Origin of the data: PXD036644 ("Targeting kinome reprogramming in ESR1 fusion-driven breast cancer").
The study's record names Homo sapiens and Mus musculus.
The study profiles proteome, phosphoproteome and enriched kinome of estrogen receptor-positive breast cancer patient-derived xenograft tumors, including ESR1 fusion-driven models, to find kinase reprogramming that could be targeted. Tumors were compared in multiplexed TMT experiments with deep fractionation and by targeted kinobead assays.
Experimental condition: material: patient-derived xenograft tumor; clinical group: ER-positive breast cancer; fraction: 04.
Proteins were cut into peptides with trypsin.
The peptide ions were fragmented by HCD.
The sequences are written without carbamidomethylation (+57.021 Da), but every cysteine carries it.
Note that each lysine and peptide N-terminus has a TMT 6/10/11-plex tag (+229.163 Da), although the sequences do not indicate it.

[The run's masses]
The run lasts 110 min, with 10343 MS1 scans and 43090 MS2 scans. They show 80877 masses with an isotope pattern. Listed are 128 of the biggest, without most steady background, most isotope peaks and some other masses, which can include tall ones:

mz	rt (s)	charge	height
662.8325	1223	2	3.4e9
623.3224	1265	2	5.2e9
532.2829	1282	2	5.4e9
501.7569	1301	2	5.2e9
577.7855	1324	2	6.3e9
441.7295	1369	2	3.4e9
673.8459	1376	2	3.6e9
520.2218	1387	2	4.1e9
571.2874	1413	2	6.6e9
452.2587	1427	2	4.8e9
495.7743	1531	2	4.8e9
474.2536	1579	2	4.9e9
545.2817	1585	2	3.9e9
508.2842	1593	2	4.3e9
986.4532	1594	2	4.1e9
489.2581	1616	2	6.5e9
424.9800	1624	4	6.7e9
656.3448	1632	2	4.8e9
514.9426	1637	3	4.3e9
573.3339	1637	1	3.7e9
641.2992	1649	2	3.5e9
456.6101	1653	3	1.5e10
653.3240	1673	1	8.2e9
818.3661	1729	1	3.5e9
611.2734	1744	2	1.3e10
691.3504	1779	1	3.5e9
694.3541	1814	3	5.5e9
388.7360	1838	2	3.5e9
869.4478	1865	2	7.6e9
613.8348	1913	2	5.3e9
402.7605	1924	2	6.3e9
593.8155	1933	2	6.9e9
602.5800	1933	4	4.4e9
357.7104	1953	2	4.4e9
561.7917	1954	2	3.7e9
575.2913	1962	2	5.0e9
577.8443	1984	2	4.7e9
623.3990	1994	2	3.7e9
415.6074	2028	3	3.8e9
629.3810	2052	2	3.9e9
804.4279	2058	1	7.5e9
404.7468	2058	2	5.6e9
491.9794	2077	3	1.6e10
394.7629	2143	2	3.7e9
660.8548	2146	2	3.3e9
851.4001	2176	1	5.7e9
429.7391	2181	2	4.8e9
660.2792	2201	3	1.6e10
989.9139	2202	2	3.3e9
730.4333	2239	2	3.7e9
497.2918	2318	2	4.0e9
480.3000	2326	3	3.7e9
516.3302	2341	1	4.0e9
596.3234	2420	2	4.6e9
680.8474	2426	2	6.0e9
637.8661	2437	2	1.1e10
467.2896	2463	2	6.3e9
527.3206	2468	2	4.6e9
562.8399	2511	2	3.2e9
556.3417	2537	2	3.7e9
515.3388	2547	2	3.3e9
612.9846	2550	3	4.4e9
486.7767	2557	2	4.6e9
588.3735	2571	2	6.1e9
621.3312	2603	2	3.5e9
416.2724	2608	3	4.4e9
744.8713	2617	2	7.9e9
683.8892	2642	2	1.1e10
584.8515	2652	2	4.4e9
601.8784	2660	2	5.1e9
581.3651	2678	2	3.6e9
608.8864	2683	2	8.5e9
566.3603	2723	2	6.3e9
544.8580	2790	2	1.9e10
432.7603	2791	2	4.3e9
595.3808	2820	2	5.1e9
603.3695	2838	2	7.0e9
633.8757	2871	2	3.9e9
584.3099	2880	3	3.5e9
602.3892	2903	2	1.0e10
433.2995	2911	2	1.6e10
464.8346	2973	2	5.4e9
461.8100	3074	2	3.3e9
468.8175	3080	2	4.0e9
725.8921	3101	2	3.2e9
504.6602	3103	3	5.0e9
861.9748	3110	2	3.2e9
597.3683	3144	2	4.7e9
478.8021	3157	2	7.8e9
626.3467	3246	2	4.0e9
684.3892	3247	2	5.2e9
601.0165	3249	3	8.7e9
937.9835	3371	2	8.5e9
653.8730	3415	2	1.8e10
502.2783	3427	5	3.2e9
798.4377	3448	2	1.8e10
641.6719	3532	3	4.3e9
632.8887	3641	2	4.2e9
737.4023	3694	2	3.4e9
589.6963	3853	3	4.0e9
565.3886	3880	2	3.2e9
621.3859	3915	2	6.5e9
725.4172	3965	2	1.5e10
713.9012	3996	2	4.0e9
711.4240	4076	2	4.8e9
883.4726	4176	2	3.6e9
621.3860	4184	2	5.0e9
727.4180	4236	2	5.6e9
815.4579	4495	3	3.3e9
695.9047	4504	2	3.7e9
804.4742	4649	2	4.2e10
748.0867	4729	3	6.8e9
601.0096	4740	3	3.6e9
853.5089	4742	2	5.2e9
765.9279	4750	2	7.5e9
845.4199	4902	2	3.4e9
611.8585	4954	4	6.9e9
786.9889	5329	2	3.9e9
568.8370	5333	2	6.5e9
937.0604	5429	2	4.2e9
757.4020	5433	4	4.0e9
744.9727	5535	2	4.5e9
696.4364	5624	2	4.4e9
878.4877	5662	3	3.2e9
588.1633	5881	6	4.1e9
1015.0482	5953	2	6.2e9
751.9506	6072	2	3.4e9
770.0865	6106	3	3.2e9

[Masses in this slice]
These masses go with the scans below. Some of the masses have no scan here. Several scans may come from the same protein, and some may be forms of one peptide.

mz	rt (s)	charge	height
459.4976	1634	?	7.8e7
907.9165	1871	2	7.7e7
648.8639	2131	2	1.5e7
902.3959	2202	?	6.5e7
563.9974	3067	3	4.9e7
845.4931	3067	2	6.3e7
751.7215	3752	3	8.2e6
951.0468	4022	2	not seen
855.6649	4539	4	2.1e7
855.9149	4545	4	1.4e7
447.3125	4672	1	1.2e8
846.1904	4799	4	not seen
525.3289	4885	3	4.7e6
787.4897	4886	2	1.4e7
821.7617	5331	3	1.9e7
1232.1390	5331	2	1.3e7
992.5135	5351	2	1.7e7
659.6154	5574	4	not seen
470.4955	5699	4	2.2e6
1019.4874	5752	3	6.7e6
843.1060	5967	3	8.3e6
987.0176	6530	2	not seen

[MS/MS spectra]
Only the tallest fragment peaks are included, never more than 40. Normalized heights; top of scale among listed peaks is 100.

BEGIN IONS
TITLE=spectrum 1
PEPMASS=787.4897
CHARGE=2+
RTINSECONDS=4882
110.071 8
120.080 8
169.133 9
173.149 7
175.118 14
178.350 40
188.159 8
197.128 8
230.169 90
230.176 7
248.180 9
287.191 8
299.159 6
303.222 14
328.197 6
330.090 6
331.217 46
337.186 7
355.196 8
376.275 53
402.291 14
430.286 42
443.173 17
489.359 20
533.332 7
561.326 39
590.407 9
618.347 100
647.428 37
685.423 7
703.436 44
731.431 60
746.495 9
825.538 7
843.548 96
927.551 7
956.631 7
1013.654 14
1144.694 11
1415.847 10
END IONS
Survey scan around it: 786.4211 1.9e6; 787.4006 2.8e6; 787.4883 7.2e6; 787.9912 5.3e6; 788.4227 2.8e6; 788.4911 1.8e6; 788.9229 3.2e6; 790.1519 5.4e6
Best hit: TVMGLPVGTLK, very high
Protein: Ectonucleoside triphosphate diphosphohydrolase 2 (Entpd2, O55026, Mus musculus)
Peak labels:
169.133  internal PV-CO
197.128  internal PV
230.169  tag ion
303.222  a1
331.217  b1
355.196  internal PVGT
376.275  y1
402.291  a2
430.286  b2
489.359  y2
533.332  a3
561.326  b3
590.407  y3
618.347  b4
647.428  y4
703.436  a5
731.431  b5
746.495  y5
825.538  y6-H2O
843.548  y6
927.551  b7
956.631  y7
1013.654  y8
1144.694  y9

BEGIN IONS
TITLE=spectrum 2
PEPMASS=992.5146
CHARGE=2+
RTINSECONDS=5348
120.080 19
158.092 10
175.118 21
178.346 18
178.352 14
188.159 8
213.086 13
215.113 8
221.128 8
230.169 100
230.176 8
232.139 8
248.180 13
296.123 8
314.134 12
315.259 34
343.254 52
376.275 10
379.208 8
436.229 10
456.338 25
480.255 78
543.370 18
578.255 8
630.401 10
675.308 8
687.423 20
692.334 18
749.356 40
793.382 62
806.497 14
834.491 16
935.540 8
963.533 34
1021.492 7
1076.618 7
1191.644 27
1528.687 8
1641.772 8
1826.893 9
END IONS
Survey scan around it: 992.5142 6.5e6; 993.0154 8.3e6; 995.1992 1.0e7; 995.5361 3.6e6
Best hit: LLSSGFEIDTPDTFGR, very high
Protein: Serine/threonine-protein phosphatase 6 regulatory ankyrin repeat subunit B (Ankrd44, B2RXR6, Mus musculus)
Peak labels:
120.080  imm. F
158.092  y1-NH3
175.118  y1
213.086  internal PD
215.113  y2-NH3
230.169  tag ion
232.139  y2
296.123  internal DTP-H2O
314.134  internal DTP
315.259  a1
343.254  b1
379.208  y3
456.338  b2
480.255  y4
543.370  b3
578.255  y5-NH3
630.401  b4
675.308  y6-NH3
687.423  b5
692.334  y6
793.382  y7
806.497  a6
834.491  b6
935.540  a7
963.533  b7
1021.492  y9
1076.618  b8
1191.644  b9
1528.687  y14
1641.772  y15

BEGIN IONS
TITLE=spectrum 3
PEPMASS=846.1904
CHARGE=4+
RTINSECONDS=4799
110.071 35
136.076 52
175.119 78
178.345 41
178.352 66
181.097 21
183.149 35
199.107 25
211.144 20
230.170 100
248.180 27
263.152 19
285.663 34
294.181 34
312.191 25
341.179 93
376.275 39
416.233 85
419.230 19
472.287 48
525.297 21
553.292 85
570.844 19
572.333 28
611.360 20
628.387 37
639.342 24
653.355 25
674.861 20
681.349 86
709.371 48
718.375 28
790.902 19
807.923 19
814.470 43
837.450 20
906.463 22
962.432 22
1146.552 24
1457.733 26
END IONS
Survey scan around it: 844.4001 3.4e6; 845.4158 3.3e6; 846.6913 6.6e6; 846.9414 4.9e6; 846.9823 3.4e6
Best hit: RADHQPLTEASYVNLPTIALCNTDSPLR, high
Protein: Small ribosomal subunit protein uS2 (RPSA, P08865, Homo sapiens) (or a close relative)
Peak labels:
110.071  imm. H
136.076  imm. Y
175.119  y1
230.170  tag ion
294.181  internal PLT-H2O
312.191  internal PLT
419.230  b5(2+)
472.287  y4
572.333  b3
639.342  b9(2+)
674.861  b10(2+)
709.371  b11-H2O(2+)
718.375  b11(2+)
790.902  b12-H2O(2+)
837.450  b5
906.463  b14(2+)
962.432  y8
1146.552  y10
1457.733  y13

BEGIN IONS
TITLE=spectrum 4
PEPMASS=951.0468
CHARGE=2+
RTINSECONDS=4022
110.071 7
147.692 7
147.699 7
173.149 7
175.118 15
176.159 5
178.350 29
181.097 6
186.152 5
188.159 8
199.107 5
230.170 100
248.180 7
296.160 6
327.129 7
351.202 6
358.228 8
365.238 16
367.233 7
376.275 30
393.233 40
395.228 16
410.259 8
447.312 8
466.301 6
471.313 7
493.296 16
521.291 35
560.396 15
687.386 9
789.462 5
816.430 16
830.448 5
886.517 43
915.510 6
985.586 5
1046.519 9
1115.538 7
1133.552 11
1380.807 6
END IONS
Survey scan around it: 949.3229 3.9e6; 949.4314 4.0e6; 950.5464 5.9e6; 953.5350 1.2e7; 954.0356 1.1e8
Best hit: none found

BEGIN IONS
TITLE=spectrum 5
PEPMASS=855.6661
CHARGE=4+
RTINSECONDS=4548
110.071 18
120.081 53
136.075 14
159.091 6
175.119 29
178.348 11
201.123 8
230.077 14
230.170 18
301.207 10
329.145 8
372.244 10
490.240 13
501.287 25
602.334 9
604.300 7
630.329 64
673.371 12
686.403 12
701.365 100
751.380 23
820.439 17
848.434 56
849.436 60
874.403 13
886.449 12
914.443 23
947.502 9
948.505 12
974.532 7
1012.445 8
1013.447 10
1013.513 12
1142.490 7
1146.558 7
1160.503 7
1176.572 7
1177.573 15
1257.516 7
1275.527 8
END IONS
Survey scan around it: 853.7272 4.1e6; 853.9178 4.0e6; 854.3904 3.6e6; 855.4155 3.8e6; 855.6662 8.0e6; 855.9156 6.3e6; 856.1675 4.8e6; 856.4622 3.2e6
Best hit: ESTFGYVHGVSGPVVTACDMAGAAM(+15.99)YELVR, very low; alternatively ESTFGYVHGVSGPVVTACDM(+15.99)AGAAMYELVR, very low
These differ only in where the modification sits.
Protein: V-type proton ATPase catalytic subunit A (ATP6V1A, P38606, Homo sapiens), if the peptide is right
Peak labels, taking the likeliest candidate:
110.071  imm. H
120.081  imm. F
136.075  imm. Y
175.119  y1
230.170  tag ion
604.300  b9(2+)
751.380  b5
886.449  a6
914.443  b6
1013.513  b7

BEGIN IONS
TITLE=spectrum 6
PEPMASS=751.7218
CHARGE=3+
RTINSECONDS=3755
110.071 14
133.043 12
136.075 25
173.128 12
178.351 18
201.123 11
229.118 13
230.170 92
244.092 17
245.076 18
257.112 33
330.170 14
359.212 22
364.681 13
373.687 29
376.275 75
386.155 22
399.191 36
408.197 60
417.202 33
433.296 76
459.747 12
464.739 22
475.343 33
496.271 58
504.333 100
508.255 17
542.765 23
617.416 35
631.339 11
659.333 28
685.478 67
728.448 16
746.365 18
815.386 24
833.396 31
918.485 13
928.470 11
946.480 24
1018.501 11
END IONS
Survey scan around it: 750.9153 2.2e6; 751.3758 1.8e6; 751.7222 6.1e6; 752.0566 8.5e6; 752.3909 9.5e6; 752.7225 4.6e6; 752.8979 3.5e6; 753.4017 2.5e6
Best hit: EHYSSLCSLSDQLAGK, very high
Protein: Metalloreductase STEAP3 (STEAP3, Q658P3, Homo sapiens)
Peak labels:
110.071  imm. H
133.043  imm. C(cam)
136.075  imm. Y
173.128  internal SL-CO
201.123  internal SL
230.170  tag ion
244.092  internal DQ
330.170  b3(2+)
359.212  b1
364.681  b4-H2O(2+)
373.687  b4(2+)
376.275  y1
408.197  b5-H2O(2+)
417.202  b5(2+)
433.296  y2
464.739  b6-H2O(2+)
496.271  b2
504.333  y3
617.416  y4
631.339  a3
659.333  b3
728.448  y5-NH3
746.365  b4
815.386  b5-H2O
833.396  b5
918.485  a6
928.470  b6-H2O
946.480  b6

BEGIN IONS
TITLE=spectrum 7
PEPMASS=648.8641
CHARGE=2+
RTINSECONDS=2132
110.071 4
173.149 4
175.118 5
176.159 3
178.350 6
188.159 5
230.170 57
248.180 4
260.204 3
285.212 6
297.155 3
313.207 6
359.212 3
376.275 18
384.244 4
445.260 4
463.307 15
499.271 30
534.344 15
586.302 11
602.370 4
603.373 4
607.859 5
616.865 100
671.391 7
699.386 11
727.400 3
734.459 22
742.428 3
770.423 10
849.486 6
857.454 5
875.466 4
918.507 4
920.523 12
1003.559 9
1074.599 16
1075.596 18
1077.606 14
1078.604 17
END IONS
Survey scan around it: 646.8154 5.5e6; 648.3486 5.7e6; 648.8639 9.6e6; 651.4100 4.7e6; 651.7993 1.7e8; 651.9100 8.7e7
Best hit: M(+15.99)ADSLASK, very high
Protein: BET1-like protein (BET1L, Q9NYM9, Homo sapiens)
Peak labels:
230.170  tag ion
376.275  y1
384.244  b2-CH4SO
463.307  y2
499.271  b3-CH4SO
534.344  y3
586.302  b4-CH4SO
616.865  p-CH4SO(2+)
699.386  b5-CH4SO
734.459  y5
770.423  b6-CH4SO
849.486  y6
857.454  b7-CH4SO
920.523  y7

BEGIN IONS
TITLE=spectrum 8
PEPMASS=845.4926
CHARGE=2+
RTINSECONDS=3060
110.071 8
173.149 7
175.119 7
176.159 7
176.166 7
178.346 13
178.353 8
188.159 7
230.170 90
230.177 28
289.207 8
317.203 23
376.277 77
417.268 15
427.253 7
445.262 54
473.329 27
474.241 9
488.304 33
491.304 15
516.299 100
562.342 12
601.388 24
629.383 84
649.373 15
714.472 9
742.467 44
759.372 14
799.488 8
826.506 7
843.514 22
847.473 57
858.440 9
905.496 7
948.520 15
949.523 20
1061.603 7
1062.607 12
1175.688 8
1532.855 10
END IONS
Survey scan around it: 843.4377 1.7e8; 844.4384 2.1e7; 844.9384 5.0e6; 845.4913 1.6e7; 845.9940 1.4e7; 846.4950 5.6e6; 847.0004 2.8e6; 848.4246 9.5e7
Best hit: SQALLTPTSADK, very high
Protein: 2-hydroxyacyl-CoA lyase 2 (ILVBL, A1L0T0, Homo sapiens)
Peak labels:
230.170  tag ion
289.207  a1
317.203  b1
376.277  y1
417.268  a2
427.253  b2-H2O
445.262  b2
488.304  a3
491.304  y2
516.299  b3
562.342  y3
601.388  a4
629.383  b4
649.373  y4
714.472  a5
742.467  b5
843.514  b6
847.473  y6
948.520  y7
1061.603  y8

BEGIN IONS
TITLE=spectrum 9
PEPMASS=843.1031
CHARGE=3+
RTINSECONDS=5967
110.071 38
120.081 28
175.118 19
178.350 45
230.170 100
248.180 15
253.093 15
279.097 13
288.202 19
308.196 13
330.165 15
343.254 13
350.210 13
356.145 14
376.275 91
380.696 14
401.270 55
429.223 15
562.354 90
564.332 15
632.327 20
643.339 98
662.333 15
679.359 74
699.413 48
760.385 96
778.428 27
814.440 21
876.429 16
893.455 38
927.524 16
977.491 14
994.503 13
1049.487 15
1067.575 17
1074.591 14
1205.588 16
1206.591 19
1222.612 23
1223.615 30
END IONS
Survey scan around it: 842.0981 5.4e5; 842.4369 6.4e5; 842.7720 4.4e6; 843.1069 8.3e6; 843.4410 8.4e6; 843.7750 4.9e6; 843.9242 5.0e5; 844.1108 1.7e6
Best hit: LCEQPPLVQAIFSGDPEEIR, high
Protein: Serine/threonine-protein phosphatase 6 regulatory ankyrin repeat subunit B (Ankrd44, B2RXR6, Mus musculus)
Peak labels:
120.081  imm. F
175.118  y1
230.170  tag ion
288.202  y2
308.196  internal PPL
343.254  b1
356.145  internal PEE
632.327  b3
643.339  y5
760.385  b4
1049.487  y9
1067.575  b7

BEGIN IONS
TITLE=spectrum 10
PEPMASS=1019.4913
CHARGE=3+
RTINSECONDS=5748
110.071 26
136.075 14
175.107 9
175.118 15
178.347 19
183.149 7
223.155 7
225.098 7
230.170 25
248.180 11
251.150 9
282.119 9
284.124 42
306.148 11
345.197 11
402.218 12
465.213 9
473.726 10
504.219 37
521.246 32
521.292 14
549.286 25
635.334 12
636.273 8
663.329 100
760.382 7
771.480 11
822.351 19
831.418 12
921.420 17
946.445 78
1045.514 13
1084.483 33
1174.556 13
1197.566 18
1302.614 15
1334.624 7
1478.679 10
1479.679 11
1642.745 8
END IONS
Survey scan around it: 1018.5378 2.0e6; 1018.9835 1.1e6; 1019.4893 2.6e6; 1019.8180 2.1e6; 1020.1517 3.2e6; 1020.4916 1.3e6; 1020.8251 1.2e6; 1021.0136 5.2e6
Best hit: unknown

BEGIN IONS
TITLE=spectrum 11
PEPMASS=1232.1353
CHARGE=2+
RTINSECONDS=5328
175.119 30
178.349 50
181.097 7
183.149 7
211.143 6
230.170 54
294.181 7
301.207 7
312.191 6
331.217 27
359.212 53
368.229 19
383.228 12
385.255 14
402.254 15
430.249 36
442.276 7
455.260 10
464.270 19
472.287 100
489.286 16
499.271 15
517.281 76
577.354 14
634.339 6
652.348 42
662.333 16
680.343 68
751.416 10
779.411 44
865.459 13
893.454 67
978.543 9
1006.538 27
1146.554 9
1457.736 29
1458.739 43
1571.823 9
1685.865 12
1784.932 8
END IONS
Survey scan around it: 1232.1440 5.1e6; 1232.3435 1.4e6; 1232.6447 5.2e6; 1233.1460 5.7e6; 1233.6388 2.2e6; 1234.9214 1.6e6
Compared with scan 3, this peptide measures about 918.48 Da lighter. Shared peaks include scan 3's y1, y4, y10 and y13.
Best hit: EASYVNLPTIALCNTDSPLR, very high
Protein: Small ribosomal subunit protein uS2 (RPSA, P08865, Homo sapiens) (or a close relative)
Peak labels:
175.119  y1
183.149  internal LP-CO
211.143  internal LP
230.170  tag ion
294.181  internal LPT-H2O
312.191  internal LPT
331.217  a1
359.212  b1
368.229  y3-NH3
383.228  internal PTIA
385.255  y3
402.254  a2
430.249  b2
455.260  y4-NH3
472.287  y4
489.286  a3
499.271  b3-H2O
517.281  b3
652.348  a4
662.333  b4-H2O
680.343  b4
751.416  a5
779.411  b5
865.459  a6
893.454  b6
978.543  a7
1006.538  b7
1146.554  y10
1457.736  y13
1458.739  y13 13C

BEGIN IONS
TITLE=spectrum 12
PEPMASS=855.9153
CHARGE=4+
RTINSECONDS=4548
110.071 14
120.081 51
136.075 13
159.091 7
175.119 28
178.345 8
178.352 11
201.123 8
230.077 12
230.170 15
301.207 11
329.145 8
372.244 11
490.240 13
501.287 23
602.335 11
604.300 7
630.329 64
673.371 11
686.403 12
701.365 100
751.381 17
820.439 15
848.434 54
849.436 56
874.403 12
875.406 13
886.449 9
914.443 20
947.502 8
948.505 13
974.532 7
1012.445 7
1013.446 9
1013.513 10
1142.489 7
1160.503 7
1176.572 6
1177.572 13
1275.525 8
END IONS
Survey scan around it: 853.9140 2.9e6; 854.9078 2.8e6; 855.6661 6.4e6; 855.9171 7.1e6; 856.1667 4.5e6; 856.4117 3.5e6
Best hit: ESTFGYVHGVSGPVVTACDMAGAAM(+15.99)YELVR picked at isotope +1, very low; alternatively ESTFGYVHGVSGPVVTACDM(+15.99)AGAAMYELVR picked at isotope +1, very low
These differ only in where the modification sits.
Protein: V-type proton ATPase catalytic subunit A (ATP6V1A, P38606, Homo sapiens), if the peptide is right
Peak labels, taking the likeliest candidate:
110.071  imm. H
120.081  imm. F
136.075  imm. Y
175.119  y1
230.170  tag ion
604.300  b9(2+)
751.381  b5
886.449  a6
914.443  b6
1013.513  b7

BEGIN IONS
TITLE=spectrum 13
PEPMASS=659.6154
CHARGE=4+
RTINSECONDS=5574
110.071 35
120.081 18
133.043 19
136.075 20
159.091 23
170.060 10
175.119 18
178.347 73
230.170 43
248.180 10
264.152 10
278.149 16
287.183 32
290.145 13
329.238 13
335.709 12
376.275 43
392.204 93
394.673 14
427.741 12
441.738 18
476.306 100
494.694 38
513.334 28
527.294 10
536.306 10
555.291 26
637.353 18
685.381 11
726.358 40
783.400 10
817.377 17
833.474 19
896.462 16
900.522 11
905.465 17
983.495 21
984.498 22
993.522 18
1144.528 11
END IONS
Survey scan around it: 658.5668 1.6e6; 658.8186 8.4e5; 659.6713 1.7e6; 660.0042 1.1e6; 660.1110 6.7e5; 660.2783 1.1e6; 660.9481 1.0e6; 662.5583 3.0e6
Best hit: MGHLDVVALLINHGAEVTCK, high
Protein: Serine/threonine-protein phosphatase 6 regulatory ankyrin repeat subunit B (Ankrd44, B2RXR6, Mus musculus)
Peak labels:
110.071  imm. H
133.043  imm. C(cam)
230.170  tag ion
278.149  b3(2+)
376.275  y1
392.204  b5(2+)
441.738  b6(2+)
527.294  a3
536.306  y2
555.291  b3
637.353  y3
783.400  b5
993.522  y7

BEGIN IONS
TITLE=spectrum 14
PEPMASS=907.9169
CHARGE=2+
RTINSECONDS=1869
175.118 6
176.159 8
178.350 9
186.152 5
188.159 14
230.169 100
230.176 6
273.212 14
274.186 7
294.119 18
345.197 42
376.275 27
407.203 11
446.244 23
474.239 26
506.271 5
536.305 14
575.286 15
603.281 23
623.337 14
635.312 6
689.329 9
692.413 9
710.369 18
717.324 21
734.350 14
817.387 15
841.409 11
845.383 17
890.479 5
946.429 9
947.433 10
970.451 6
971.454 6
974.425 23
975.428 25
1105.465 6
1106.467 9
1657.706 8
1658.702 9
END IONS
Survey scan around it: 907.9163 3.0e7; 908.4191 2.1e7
Best hit: DEENQEMSSCK, very high
Protein: Nibrin (NBN, O60934, Homo sapiens)
Peak labels:
230.169  tag ion
345.197  b1
376.275  y1
446.244  a2
474.239  b2
536.305  y2
575.286  a3
603.281  b3
623.337  y3
689.329  a4
710.369  y4
717.324  b4
817.387  a5
841.409  y5
845.383  b5
946.429  a6
947.433  a6 13C
970.451  y6
971.454  y6 13C
974.425  b6
975.428  b6 13C
1105.465  b7

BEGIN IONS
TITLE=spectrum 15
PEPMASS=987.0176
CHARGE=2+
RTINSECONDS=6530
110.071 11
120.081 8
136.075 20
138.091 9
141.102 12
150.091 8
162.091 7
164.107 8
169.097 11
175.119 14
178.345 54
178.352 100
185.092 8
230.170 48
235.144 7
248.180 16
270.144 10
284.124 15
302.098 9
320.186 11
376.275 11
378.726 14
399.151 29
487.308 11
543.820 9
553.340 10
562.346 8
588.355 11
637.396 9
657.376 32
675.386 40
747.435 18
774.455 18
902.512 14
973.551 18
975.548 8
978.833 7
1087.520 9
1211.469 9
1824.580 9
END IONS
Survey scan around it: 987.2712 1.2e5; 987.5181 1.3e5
Best hit: no peptide assigned

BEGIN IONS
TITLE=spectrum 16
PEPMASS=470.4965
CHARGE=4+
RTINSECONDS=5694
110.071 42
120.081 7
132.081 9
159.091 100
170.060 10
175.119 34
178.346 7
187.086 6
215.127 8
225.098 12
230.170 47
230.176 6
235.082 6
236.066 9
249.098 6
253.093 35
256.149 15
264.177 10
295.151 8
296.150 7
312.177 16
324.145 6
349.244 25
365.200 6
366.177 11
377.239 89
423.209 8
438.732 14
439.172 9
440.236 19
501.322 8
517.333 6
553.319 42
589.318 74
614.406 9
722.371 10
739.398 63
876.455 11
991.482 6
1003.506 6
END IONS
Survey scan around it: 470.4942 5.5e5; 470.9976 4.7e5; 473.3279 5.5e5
Best hit: FPDWLDHWLQHR, very high
Protein: Metalloreductase STEAP3 (STEAP3, Q658P3, Homo sapiens)
Peak labels:
110.071  imm. H
120.081  imm. F
159.091  imm. W
175.119  y1
225.098  internal DH-CO
230.170  tag ion
253.093  internal DH
295.151  y2-NH3
296.150  internal HW-CO
312.177  y2
324.145  internal HW
349.244  a1
366.177  internal LDH
377.239  b1
423.209  y3-NH3
438.732  y6(2+)
439.172  internal DHW
440.236  y3
553.319  y4
589.318  b3
722.371  y5-NH3
739.398  y5
876.455  y6
991.482  y7
1003.506  b6

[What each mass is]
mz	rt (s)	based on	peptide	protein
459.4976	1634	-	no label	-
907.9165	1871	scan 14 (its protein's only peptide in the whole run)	DEENQEMSSCK	NBN (rests on one peptide)
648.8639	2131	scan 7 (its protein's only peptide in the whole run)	M(+15.99)ADSLASK	BET1L (rests on one peptide)
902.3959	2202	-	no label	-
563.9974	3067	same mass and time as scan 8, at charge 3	SQALLTPTSADK	ILVBL
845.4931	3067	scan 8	SQALLTPTSADK	ILVBL
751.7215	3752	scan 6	EHYSSLCSLSDQLAGK	STEAP3
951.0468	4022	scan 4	no label	-
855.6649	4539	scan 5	ESTFGYVHGVSGPVVTACDMAGAAM(+15.99)YELVR (only a guess)	ATP6V1A, if the peptide is right
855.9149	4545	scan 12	ESTFGYVHGVSGPVVTACDMAGAAM(+15.99)YELVR picked at isotope +1 (only a guess)	ATP6V1A, if the peptide is right
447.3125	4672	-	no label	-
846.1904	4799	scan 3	RADHQPLTEASYVNLPTIALCNTDSPLR	RPSA (or a close relative)
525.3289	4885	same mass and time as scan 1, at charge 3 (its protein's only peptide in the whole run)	TVMGLPVGTLK	Entpd2 (rests on one peptide)
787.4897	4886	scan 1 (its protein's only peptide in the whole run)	TVMGLPVGTLK	Entpd2 (rests on one peptide)
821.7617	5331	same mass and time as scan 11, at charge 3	EASYVNLPTIALCNTDSPLR	RPSA (or a close relative)
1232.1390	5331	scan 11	EASYVNLPTIALCNTDSPLR	RPSA (or a close relative)
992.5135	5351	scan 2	LLSSGFEIDTPDTFGR	Ankrd44
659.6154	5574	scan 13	MGHLDVVALLINHGAEVTCK	Ankrd44
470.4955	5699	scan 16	FPDWLDHWLQHR	STEAP3
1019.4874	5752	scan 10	no label	-
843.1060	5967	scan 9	LCEQPPLVQAIFSGDPEEIR	Ankrd44
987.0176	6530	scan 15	no label	-

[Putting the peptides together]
- Scans 2, 9 and 13: 3 peptides of Serine/threonine-protein phosphatase 6 regulatory ankyrin repeat subunit B (Ankrd44, B2RXR6, Mus musculus). These scans cover residues 6-25, 183-202 and 391-406 of its 993 residues.
- Scans 3 and 11: 2 peptides of Small ribosomal subunit protein uS2 (RPSA, P08865, Homo sapiens). These scans cover residues 128-155 of its 295 residues. Each could also come from a close relative.
- Scans 6 and 16: 2 peptides of Metalloreductase STEAP3 (STEAP3, Q658P3, Homo sapiens). These scans cover residues 94-109 and 291-302 of its 488 residues.